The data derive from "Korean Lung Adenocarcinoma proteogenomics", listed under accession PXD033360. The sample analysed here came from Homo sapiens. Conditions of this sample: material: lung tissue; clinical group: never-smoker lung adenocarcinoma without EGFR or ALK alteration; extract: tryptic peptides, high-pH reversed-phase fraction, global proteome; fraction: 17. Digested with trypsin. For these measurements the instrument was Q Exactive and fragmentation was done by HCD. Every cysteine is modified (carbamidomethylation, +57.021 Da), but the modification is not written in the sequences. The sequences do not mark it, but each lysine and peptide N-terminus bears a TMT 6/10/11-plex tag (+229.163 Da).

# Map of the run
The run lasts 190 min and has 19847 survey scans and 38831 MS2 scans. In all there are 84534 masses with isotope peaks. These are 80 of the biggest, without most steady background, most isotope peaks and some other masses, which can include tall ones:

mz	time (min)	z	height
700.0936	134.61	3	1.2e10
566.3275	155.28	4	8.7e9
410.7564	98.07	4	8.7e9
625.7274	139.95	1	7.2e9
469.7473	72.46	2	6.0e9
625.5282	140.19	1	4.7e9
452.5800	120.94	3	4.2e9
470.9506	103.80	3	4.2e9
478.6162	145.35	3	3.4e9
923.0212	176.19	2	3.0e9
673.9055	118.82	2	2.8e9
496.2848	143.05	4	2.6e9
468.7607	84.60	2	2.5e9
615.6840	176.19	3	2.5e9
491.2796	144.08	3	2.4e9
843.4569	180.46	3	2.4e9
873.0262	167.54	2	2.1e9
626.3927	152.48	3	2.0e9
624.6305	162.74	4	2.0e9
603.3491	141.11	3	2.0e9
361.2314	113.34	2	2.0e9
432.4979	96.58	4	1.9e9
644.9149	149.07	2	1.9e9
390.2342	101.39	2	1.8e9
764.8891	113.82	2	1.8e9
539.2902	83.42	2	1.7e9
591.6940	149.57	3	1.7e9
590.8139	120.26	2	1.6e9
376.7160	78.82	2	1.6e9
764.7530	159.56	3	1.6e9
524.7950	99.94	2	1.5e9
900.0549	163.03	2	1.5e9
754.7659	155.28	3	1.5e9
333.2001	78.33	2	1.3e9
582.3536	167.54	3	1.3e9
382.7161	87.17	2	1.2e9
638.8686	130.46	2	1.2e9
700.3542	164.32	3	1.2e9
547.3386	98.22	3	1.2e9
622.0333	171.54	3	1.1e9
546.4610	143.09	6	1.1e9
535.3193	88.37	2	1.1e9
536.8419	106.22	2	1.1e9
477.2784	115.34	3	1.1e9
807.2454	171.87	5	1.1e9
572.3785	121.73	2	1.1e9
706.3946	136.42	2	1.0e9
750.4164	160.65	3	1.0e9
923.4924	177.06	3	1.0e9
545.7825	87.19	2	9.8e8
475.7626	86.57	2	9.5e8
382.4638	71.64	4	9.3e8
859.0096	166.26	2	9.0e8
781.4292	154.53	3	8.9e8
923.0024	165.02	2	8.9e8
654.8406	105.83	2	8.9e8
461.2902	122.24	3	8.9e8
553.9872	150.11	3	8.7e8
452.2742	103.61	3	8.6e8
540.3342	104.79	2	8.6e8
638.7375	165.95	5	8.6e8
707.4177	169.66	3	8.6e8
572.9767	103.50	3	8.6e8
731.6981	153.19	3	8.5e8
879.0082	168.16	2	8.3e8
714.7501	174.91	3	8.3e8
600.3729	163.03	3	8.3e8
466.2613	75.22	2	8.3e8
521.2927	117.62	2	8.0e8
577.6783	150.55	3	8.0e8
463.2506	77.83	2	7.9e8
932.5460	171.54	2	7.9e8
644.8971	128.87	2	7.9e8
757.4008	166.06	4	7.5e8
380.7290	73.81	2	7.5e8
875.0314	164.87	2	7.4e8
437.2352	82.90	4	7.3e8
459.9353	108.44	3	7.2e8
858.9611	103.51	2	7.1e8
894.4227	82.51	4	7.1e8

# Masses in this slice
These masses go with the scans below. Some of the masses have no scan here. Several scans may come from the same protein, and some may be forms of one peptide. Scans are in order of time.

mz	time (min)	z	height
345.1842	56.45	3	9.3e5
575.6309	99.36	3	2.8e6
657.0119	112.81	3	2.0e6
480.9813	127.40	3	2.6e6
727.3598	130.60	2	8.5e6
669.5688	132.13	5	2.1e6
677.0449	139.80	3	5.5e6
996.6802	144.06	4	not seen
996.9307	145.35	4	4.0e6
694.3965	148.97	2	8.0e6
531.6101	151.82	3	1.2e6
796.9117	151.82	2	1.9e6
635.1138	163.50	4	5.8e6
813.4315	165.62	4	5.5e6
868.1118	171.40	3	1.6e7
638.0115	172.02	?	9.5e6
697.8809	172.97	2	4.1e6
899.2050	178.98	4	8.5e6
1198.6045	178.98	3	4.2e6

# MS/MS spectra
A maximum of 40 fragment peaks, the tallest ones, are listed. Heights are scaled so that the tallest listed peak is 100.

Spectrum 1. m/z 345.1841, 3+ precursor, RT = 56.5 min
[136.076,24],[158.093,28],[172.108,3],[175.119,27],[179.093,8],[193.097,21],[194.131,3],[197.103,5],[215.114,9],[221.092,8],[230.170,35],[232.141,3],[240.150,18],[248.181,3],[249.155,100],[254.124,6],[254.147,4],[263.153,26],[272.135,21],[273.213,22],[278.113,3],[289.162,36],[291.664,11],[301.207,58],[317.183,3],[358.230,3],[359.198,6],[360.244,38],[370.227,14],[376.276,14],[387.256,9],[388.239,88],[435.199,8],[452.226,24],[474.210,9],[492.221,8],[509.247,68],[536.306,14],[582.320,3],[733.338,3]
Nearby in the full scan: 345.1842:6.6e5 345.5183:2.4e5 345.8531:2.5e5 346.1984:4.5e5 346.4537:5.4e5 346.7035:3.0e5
Peaks accounted for: y1 +R at 175.119 | y2 +G at 232.141 | y3 +G at 289.162 | y4 +Y at 452.226 | y5 +G at 509.247 | y7 +SH at 733.338 | b1 +A at 301.207 | b2 +S at 388.239 | b3(2+) +H at 263.153 | b4 +G at 582.320 | b4(2+) at 291.664 | y1-NH3 at 158.093 | y2-NH3 at 215.114 | y3-NH3 at 272.135 | y4-NH3 at 435.199 | y5-NH3 at 492.221 | b2-H2O at 370.227 | b3-H2O(2+) at 254.147 | a1 at 273.213 | a2 at 360.244 | internal-GY-CO at 193.097 | internal-GY at 221.092 | internal-GYG at 278.113 | Imm-Y at 136.076 | intact tag at 230.170
What it could be: {"ASHGYGGR": "very high"}

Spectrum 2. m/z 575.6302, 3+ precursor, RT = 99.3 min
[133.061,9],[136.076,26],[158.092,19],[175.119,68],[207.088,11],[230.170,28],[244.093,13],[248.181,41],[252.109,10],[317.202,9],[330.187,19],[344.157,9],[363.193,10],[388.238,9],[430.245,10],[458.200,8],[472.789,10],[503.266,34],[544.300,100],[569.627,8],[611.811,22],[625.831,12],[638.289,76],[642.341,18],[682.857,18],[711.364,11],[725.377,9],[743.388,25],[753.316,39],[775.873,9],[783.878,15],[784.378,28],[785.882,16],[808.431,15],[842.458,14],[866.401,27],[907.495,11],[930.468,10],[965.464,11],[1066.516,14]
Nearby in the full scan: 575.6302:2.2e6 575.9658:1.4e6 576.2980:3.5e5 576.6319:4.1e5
Peaks accounted for: y1 +R at 175.119 | y5 at 638.289 | y6 +D at 753.316 | y7 +I at 866.401 | y8 +V at 965.464 | y9 +T at 1066.516 | y10(2+) +R at 611.811 | b1 +S at 317.202 | b2 +A at 388.238 | b3 +D at 503.266 | b4(2+) +R at 330.187 | b6(2+) +TV at 430.245 | b8(2+) +ID at 544.300 | b9(2+) +Y at 625.831 | b10(2+) +N at 682.857 | b11(2+) +G at 711.364 | y1-NH3 at 158.092 | y3-NH3 at 344.157 | y4-NH3 at 458.200 | b4-NH3 at 642.341 | b5-NH3 at 743.388 | b6-NH3 at 842.458 | precursor-H2O(3+) at 569.627 | Imm-Y at 136.076 | intact tag at 230.170
What it could be: {"SADRTVIDYNGER": "very high"}

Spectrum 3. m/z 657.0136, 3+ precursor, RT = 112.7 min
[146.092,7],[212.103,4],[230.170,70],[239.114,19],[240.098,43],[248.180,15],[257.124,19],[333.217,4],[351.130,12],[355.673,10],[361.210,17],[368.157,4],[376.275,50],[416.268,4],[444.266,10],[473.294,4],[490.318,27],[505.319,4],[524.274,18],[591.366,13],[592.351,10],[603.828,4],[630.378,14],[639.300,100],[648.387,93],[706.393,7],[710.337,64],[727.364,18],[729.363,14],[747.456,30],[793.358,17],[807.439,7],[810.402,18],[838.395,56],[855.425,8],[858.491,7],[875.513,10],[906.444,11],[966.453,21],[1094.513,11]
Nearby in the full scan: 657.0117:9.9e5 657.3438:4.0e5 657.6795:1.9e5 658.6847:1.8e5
Peaks accounted for: y1 +K at 376.275 | y2 +N at 490.318 | y3 +T at 591.366 | y4 +G at 648.387 | y5 +V at 747.456 | y6 +Q at 875.513 | b1 +M at 361.210 | b2 +Y at 524.274 | b3 +D at 639.300 | b4 +A at 710.337 | b5 +Q at 838.395 | b6 +Q at 966.453 | b7 +Q at 1094.513 | y2-NH3 at 473.294 | y4-H2O at 630.378 | y6-NH3 at 858.491 | a1 at 333.217 | a5 at 810.402 | internal-QQ at 257.124 | intact tag at 230.170
What it could be: {"MYDAQQQQVGTNK": "very high"}

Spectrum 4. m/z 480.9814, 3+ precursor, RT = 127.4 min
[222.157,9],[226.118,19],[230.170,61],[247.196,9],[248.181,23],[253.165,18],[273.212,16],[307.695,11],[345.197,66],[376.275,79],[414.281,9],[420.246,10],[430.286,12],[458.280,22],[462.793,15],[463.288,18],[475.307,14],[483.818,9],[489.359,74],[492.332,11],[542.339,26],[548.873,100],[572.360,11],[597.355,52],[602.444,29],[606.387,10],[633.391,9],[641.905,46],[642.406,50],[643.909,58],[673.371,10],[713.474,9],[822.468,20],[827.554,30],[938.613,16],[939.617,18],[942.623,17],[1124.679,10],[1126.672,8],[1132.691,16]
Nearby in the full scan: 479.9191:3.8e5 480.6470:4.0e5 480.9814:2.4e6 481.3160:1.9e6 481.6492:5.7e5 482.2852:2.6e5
Peaks accounted for: y1 +K at 376.275 | y2 +L at 489.359 | y3 +L at 602.444 | y5 +PQ at 827.554 | y5(2+) at 414.281 | y6(2+) +R at 492.332 | y7(2+) +I at 548.873 | b1 +D at 345.197 | b2 +I at 458.280 | b3(2+) +R at 307.695 | b5(2+) +PQ at 420.246 | y4-NH3 at 713.474 | y6-NH3(2+) at 483.818 | b3-NH3 at 597.355 | b5-NH3 at 822.468 | a2 at 430.286 | precursor-NH3(3+) at 475.307 | internal-PQ at 226.118 | intact tag at 230.170
What it could be: {"DIRPQLLK": "very high"}

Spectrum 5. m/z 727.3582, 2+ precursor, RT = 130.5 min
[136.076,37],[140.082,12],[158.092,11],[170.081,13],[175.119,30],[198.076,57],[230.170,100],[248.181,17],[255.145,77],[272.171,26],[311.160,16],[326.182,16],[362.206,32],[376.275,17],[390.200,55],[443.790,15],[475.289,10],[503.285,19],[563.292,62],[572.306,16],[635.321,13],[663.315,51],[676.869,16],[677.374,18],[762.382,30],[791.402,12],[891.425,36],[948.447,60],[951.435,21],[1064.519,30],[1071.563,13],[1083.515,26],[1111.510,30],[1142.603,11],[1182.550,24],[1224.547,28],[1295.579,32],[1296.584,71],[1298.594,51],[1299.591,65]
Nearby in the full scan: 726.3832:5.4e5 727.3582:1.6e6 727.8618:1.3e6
Peaks accounted for: y1 +R at 175.119 | y2 +P at 272.171 | y5 +GYA at 563.292 | y7 +VE at 791.402 | y8 +C at 951.435 | y9 +L at 1064.519 | b1 +C at 390.200 | b2 +L at 503.285 | b3 +C at 663.315 | b4 +V at 762.382 | b5 +E at 891.425 | b6 +G at 948.447 | b7 +Y at 1111.510 | b8 +A at 1182.550 | y1-NH3 at 158.092 | y2-NH3 at 255.145 | y3-NH3 at 326.182 | a1 at 362.206 | a2 at 475.289 | a3 at 635.321 | a7 at 1083.515 | Imm-Y at 136.076 | intact tag at 230.170
What it could be: {"CLCVEGYAPR": "very high"}

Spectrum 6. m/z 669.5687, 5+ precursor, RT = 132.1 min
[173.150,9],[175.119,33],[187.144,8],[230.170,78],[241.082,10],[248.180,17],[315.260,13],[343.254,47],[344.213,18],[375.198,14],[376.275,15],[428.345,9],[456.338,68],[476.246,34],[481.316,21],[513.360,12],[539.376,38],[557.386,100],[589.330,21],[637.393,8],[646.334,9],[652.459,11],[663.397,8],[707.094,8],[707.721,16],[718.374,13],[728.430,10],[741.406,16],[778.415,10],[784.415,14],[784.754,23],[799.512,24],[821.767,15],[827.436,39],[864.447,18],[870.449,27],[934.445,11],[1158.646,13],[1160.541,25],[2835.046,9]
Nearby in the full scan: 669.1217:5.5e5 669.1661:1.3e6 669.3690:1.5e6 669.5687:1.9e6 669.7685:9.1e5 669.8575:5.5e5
Peaks accounted for: y1 +R at 175.119 | y3 +AE at 375.198 | y4 +T at 476.246 | y5 +L at 589.330 | y6 +E at 718.374 | y8 +SE at 934.445 | y10 +PE at 1160.541 | b1 +L at 343.254 | b2 +I at 456.338 | b3 +T at 557.386 | b5 +LE at 799.512 | b12(3+) at 728.430 | b3-H2O at 539.376 | b4-H2O at 652.459 | a1 at 315.260 | a2 at 428.345 | intact tag at 230.170
What it could be: {"LITLEEEM(+15.99)TKYKPESEELTAER selected as M+1": "very high"}

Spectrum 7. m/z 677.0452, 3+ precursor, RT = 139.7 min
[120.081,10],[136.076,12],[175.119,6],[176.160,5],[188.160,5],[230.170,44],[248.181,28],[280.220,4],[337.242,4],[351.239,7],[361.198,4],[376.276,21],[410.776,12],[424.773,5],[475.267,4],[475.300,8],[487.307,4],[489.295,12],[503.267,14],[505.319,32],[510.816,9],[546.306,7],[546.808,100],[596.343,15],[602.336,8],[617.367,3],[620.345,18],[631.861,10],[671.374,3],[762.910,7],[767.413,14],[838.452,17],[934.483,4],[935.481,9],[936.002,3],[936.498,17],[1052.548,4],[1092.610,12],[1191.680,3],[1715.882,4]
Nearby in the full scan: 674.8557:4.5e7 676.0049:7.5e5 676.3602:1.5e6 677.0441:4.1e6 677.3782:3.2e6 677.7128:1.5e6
Peaks accounted for: y1 +K at 376.276 | y2 +E at 505.319 | y3 +D at 620.345 | y4 +F at 767.413 | y5 +A at 838.452 | y7 +DV at 1052.548 | b2(2+) +KN at 351.239 | b3(2+) +F at 424.773 | b4(2+) +E at 489.295 | b5 +D at 1092.610 | b5(2+) at 546.808 | b6 +V at 1191.680 | b6(2+) at 596.343 | b7(2+) +A at 631.861 | b9(2+) +FD at 762.910 | y2-H2O at 487.307 | y3-H2O at 602.336 | precursor-NH3(3+) at 671.374 | Imm-F at 120.081 | intact tag at 230.170
What it could be: {"KNFEDVAFDEK": "very high"}

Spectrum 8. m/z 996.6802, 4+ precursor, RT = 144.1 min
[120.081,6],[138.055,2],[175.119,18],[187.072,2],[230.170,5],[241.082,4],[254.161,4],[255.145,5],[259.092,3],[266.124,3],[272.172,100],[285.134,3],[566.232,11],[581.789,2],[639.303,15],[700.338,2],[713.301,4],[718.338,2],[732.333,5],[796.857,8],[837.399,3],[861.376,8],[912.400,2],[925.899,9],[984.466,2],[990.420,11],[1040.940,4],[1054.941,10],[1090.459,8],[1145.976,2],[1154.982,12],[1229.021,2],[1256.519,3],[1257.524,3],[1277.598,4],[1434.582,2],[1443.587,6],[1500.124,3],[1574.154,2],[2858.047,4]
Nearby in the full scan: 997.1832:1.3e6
Peaks accounted for: y1 +R at 175.119 | y2 +P at 272.172 | y6 at 700.338 | y7 +H at 837.399 | y8 +F at 984.466 | b8(2+) at 581.789 | b9 +N(+0.98) at 1277.598 | b9(2+) at 639.303 | b11(2+) +GE at 732.333 | b12(2+) +E at 796.857 | b13(2+) +E at 861.376 | b14(2+) +E at 925.899 | b15(2+) +E at 990.420 | b16(2+) +E at 1054.941 | b17(2+) +A at 1090.459 | b18(2+) +E at 1154.982 | b23(2+) at 1443.587 | b24(2+) +L at 1500.124 | y2-H2O at 254.161 | y2-NH3 at 255.145 | b18-H2O(2+) at 1145.976 | b23-H2O(2+) at 1434.582 | internal-GE at 187.072 | internal-EE-H2O at 241.082 | internal-EE at 259.092 | internal-HQ at 266.124 | internal-FH at 285.134 | Imm-F at 120.081 | intact tag at 230.170
What it could be: {"SSVMRENEN(+0.98)GEEEEEEAEFGEEDLFHQQGDPR selected as M+1": "high"}

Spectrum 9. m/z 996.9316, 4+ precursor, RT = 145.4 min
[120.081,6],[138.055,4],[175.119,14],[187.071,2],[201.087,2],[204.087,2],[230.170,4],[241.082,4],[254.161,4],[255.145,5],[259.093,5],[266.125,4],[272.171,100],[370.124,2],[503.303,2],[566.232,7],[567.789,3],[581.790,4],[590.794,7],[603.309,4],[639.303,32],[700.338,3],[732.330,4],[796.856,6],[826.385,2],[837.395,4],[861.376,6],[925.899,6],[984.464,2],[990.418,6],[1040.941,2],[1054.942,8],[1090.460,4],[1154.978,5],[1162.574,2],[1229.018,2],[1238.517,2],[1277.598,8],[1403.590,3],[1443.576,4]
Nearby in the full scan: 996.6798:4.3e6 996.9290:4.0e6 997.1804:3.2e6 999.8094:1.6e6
Peaks accounted for: y1 +R at 175.119 | y2 +P at 272.171 | y6 at 700.338 | y7 +H at 837.395 | y8 +F at 984.464 | b3 +SSV at 503.303 | b8 at 1162.574 | b8(2+) at 581.790 | b9 +N(+0.98) at 1277.598 | b9(2+) at 639.303 | b11(2+) +GE at 732.330 | b12(2+) +E at 796.856 | b13(2+) +E at 861.376 | b14(2+) +E at 925.899 | b15(2+) +E at 990.418 | b16(2+) +E at 1054.942 | b17(2+) +A at 1090.460 | b18(2+) +E at 1154.978 | b23(2+) at 1443.576 | y2-H2O at 254.161 | y2-NH3 at 255.145 | internal-GE at 187.071 | internal-EA at 201.087 | internal-EE-H2O at 241.082 | internal-EE at 259.093 | internal-HQ at 266.125 | Imm-F at 120.081 | intact tag at 230.170
What it could be: {"SSVMRENEN(+0.98)GEEEEEEAEFGEEDLFHQQGDPR selected as M+2": "high"}

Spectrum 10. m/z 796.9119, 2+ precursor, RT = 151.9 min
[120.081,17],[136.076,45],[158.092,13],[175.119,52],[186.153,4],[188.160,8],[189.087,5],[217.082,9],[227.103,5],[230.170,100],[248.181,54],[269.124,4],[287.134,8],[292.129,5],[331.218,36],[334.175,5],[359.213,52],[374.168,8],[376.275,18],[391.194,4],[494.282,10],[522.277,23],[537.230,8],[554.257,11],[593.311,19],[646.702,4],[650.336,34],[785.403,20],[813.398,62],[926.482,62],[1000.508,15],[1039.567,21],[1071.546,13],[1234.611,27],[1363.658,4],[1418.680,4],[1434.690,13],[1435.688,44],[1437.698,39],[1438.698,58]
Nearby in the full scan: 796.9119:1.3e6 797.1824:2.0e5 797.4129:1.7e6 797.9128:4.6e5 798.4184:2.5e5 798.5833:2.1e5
Peaks accounted for: y1 +R at 175.119 | y3 +SE at 391.194 | y4 +Y at 554.257 | y5(2+) +L at 334.175 | y8 +GYL at 1000.508 | y9 +A at 1071.546 | y10 +Y at 1234.611 | b1 +E at 359.213 | b2 +Y at 522.277 | b3 +A at 593.311 | b4 +G at 650.336 | b5 +Y at 813.398 | b6 +L at 926.482 | b7 +L at 1039.567 | y1-NH3 at 158.092 | y2-NH3 at 287.134 | y3-NH3 at 374.168 | y4-NH3 at 537.230 | a1 at 331.218 | a2 at 494.282 | a5 at 785.403 | internal-SE-CO at 189.087 | internal-SE at 217.082 | internal-YAG at 292.129 | Imm-Y at 136.076 | intact tag at 230.170
What it could be: {"EYAGYLLYSER": "very high"}

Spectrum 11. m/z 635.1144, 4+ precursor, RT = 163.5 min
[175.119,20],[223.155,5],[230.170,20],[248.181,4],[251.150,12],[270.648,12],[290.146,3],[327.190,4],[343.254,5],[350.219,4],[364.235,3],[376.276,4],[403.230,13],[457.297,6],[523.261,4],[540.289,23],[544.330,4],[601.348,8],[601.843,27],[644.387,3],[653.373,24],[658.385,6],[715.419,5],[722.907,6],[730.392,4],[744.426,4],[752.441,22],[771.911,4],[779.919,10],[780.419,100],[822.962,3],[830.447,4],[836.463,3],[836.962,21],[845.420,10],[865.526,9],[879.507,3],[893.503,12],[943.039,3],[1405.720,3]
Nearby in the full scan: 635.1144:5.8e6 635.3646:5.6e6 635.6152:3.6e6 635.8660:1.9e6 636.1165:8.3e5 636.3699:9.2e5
Peaks accounted for: y1 +R at 175.119 | y2 +D at 290.146 | y3 +L at 403.230 | y4 +H at 540.289 | y4(2+) at 270.648 | y5 +L at 653.373 | y5(2+) at 327.190 | y6 +V at 752.441 | y7 +L at 865.526 | b1 +L at 343.254 | b2 +N at 457.297 | b3 +S at 544.330 | b4 +G at 601.348 | b5 +E at 730.392 | b6 +D at 845.420 | b7(2+) +K at 601.843 | b8(2+) +I at 658.385 | b9(2+) +E at 722.907 | b10(2+) +D at 780.419 | b11(2+) +I at 836.962 | b12(2+) +L at 893.503 | b13(2+) +V at 943.039 | y4-NH3 at 523.261 | b10-NH3(2+) at 771.911 | internal-LH-CO at 223.155 | internal-LH at 251.150 | internal-VLH at 350.219 | internal-LHL at 364.235 | internal-EDKI at 715.419 | intact tag at 230.170
What it could be: {"LNSGEDKIEDILVLHLDR": "very high"}

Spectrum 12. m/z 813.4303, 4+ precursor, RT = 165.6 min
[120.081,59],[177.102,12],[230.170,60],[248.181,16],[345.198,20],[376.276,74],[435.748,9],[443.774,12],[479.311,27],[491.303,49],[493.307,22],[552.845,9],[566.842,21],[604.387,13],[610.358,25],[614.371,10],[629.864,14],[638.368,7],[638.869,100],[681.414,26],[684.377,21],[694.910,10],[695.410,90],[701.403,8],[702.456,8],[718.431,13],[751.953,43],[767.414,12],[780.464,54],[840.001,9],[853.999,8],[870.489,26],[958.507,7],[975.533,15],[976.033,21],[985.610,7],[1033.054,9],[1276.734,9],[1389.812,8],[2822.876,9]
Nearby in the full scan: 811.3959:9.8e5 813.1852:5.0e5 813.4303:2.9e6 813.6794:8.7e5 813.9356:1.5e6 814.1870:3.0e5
Peaks accounted for: y1 +K at 376.276 | y2 +D at 491.303 | y3 +L at 604.387 | y4 +N at 718.431 | b1 +D at 345.198 | b2 +K at 702.456 | b4(2+) +PS at 443.774 | b5 +V at 985.610 | b5(2+) at 493.307 | b6(2+) +F at 566.842 | b7(2+) +S at 610.358 | b8 +G at 1276.734 | b8(2+) at 638.869 | b9 +L at 1389.812 | b9(2+) at 695.410 | b10(2+) +L at 751.953 | b11(2+) +G at 780.464 | b12(2+) +F at 853.999 | b14(2+) +ED at 976.033 | b15(2+) +N at 1033.054 | y4-NH3 at 701.403 | y7-CH4SO at 975.533 | b8-H2O(2+) at 629.864 | Imm-F at 120.081 | intact tag at 230.170
What it could be: {"DKPSVFSGLLGFEDNFSSM(+15.99)NLDK": "very high"}

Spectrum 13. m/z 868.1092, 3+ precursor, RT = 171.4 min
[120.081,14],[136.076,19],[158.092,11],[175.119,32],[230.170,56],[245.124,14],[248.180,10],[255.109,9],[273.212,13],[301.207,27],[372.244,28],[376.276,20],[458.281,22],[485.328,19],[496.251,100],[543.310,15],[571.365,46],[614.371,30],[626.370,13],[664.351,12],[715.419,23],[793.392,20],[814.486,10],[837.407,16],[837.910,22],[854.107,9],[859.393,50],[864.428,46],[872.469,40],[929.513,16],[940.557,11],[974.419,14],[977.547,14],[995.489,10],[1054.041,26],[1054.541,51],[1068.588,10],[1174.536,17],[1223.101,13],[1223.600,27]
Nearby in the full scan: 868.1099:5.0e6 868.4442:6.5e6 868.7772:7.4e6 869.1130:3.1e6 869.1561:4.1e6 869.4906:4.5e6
Peaks accounted for: y1 +R at 175.119 | y4 +YAS at 496.251 | y7 +FTD at 859.393 | y8 +D at 974.419 | y10 +SL at 1174.536 | y14(2+) at 837.407 | b1 +A at 301.207 | b2 +A at 372.244 | b3 +L at 485.328 | b4 +E at 614.371 | b5 +T at 715.419 | b6 +V at 814.486 | b7 +D at 929.513 | b8(2+) +R at 543.310 | b14(2+) at 872.469 | b17(2+) +FTD at 1054.041 | y1-NH3 at 158.092 | y2-NH3 at 245.124 | b8-NH3 at 1068.588 | a1 at 273.212 | Imm-F at 120.081 | Imm-Y at 136.076 | intact tag at 230.170 | y14(2+) isotope at 837.910 | b17(2+) isotope at 1054.541
What it could be: {"AALETVDRLTESLDFTDYASR": "very high"}

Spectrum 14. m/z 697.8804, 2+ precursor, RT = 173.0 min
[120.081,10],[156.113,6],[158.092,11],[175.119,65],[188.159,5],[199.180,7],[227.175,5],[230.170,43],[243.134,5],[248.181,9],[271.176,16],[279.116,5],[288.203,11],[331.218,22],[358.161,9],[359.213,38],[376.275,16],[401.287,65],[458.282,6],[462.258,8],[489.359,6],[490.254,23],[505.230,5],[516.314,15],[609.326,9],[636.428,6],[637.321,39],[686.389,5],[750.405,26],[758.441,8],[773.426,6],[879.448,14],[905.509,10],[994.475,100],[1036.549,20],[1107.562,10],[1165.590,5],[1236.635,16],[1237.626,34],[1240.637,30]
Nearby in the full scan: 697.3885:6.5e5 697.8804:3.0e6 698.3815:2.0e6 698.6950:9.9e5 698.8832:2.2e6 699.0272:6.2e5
Peaks accounted for: y1 +R at 175.119 | y2 +L at 288.203 | y3 +I at 401.287 | y4 +D at 516.314 | y6 +LE at 758.441 | y7 +F at 905.509 | y8 +M at 1036.549 | b1 +E at 359.213 | b2 +M at 490.254 | b3 +F at 637.321 | b4 +L at 750.405 | b5 +E at 879.448 | b6 +D at 994.475 | b7 +I at 1107.562 | y1-NH3 at 158.092 | y2-NH3 at 271.176 | a1 at 331.218 | a2 at 462.258 | a3 at 609.326 | internal-IL-CO at 199.180 | internal-IL at 227.175 | internal-LE at 243.134 | internal-MF at 279.116 | internal-LED at 358.161 | internal-FLED at 505.230 | Imm-F at 120.081 | intact tag at 230.170
What it could be: {"EMFLEDILR": "very high"}

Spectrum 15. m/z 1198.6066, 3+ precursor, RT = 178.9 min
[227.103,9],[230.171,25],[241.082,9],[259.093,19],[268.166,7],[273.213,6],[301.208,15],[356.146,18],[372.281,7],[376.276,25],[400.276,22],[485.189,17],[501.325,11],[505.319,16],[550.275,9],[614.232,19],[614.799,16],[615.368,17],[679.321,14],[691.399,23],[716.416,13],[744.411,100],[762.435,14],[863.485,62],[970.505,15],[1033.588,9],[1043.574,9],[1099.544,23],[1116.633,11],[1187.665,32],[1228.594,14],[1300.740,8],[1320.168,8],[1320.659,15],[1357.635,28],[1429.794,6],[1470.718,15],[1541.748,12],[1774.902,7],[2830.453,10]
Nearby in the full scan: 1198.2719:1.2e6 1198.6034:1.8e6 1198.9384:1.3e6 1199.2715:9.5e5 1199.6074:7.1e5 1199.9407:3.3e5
Peaks accounted for: y1 +K at 376.276 | y2 +E at 505.319 | y3 +W at 691.399 | y4 +A at 762.435 | y5 +T at 863.485 | y7 +AV at 1033.588 | b1 +A at 301.208 | b2 +V at 400.276 | b3 +T at 501.325 | b4 +N at 615.368 | b5 +E at 744.411 | b7 +PE at 970.505 | b8 +E at 1099.544 | b9 +E at 1228.594 | b10 +E at 1357.635 | b11 +L at 1470.718 | b12 +A at 1541.748 | y8-CH4SO at 1116.633 | y9-CH4SO at 1187.665 | y10-CH4SO at 1300.740 | y11-CH4SO at 1429.794 | y14-CH4SO at 1774.902 | a1 at 273.213 | a2 at 372.281 | a5 at 716.416 | internal-EP at 227.103 | internal-EE-H2O at 241.082 | internal-EE at 259.093 | internal-EPE at 356.146 | internal-EPEE at 485.189 | internal-PEEEE at 614.232 | intact tag at 230.171
What it could be: {"AVTNEPEEEELATLSEEEIAM(+15.99)AVTAWEK": "high"}

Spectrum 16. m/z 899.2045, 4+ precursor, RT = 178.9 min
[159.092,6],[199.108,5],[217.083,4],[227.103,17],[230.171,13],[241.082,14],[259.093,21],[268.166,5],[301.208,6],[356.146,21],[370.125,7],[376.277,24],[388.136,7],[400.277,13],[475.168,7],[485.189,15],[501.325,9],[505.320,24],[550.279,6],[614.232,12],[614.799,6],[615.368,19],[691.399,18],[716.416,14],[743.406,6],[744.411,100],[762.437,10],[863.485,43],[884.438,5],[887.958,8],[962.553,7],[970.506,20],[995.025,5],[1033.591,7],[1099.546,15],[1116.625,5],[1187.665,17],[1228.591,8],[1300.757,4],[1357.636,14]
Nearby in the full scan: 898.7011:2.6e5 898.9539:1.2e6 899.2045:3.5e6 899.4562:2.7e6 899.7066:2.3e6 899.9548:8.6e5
The same neutral mass as scan 15, in a different charge state and at about the same time. The peaks in common include scan 15's b9, b10, y1, y2, y3, y4, y5 and y7.
Peaks accounted for: y1 +K at 376.277 | y2 +E at 505.320 | y3 +W at 691.399 | y4 +A at 762.437 | y5 +T at 863.485 | y6 +V at 962.553 | y7 +A at 1033.591 | b1 +A at 301.208 | b2 +V at 400.277 | b3 +T at 501.325 | b4 +N at 615.368 | b5 +E at 744.411 | b7 +PE at 970.506 | b8 +E at 1099.546 | b9 +E at 1228.591 | b10 +E at 1357.636 | y8-CH4SO at 1116.625 | y9-CH4SO at 1187.665 | y10-CH4SO at 1300.757 | a5 at 716.416 | internal-EP-CO at 199.108 | internal-SE at 217.083 | internal-EP at 227.103 | internal-EE-H2O at 241.082 | internal-EE at 259.093 | internal-EPE at 356.146 | internal-EEE-H2O at 370.125 | internal-EEE at 388.136 | internal-SEEE at 475.168 | internal-EPEE at 485.189 | internal-PEEEE at 614.232 | Imm-W at 159.092 | intact tag at 230.171
What it could be: {"AVTNEPEEEELATLSEEEIAM(+15.99)AVTAWEK": "very high"}

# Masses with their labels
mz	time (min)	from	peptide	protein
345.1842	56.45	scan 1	ASHGYGGR	HCLS1
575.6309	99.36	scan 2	SADRTVIDYNGER	P4HB
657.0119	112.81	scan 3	MYDAQQQQVGTNK	LRP1
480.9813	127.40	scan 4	DIRPQLLK	HP1BP3
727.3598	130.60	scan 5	CLCVEGYAPR	LRP1
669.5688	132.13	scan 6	LITLEEEM(+15.99)TKYKPESEELTAER selected as M+1	P4HB
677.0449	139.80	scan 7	KNFEDVAFDEK	P4HB
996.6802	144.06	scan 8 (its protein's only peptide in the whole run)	SSVMRENEN(+0.98)GEEEEEEAEFGEEDLFHQQGDPR selected as M+1	LMNB2 (rests on one peptide)
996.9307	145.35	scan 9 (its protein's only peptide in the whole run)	SSVMRENEN(+0.98)GEEEEEEAEFGEEDLFHQQGDPR selected as M+2	LMNB2 (rests on one peptide)
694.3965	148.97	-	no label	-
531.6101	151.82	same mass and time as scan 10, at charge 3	EYAGYLLYSER	LRP1
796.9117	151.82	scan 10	EYAGYLLYSER	LRP1
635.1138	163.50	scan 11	LNSGEDKIEDILVLHLDR	OCRL (or a close relative)
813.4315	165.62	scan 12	DKPSVFSGLLGFEDNFSSM(+15.99)NLDK	OCRL
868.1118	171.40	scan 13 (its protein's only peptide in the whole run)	AALETVDRLTESLDFTDYASR	MTOR (rests on one peptide)
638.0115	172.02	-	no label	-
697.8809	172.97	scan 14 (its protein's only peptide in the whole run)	EMFLEDILR	YTHDC2 (rests on one peptide)
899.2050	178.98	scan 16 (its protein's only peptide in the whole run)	AVTNEPEEEELATLSEEEIAM(+15.99)AVTAWEK	MARS1 (rests on one peptide)
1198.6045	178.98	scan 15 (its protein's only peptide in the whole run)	AVTNEPEEEELATLSEEEIAM(+15.99)AVTAWEK	MARS1 (rests on one peptide)

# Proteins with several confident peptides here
- Scans 2, 6 and 7: 3 peptides of Protein disulfide-isomerase (P4HB, P07237). These scans cover residues 317-338, 375-385 and 449-461 of its 508 residues.
- Scans 3, 5 and 10: 3 peptides of Prolow-density lipoprotein receptor-related protein 1 (LRP1, Q07954). These scans cover residues 794-806, 2196-2206 and 3005-3014 of its 4544 residues.
- Scans 11 and 12: 2 peptides of Inositol polyphosphate 5-phosphatase OCRL (OCRL, Q01968). These scans cover residues 140-162 and 646-663 of its 901 residues. 1 of the peptides could also come from a close relative.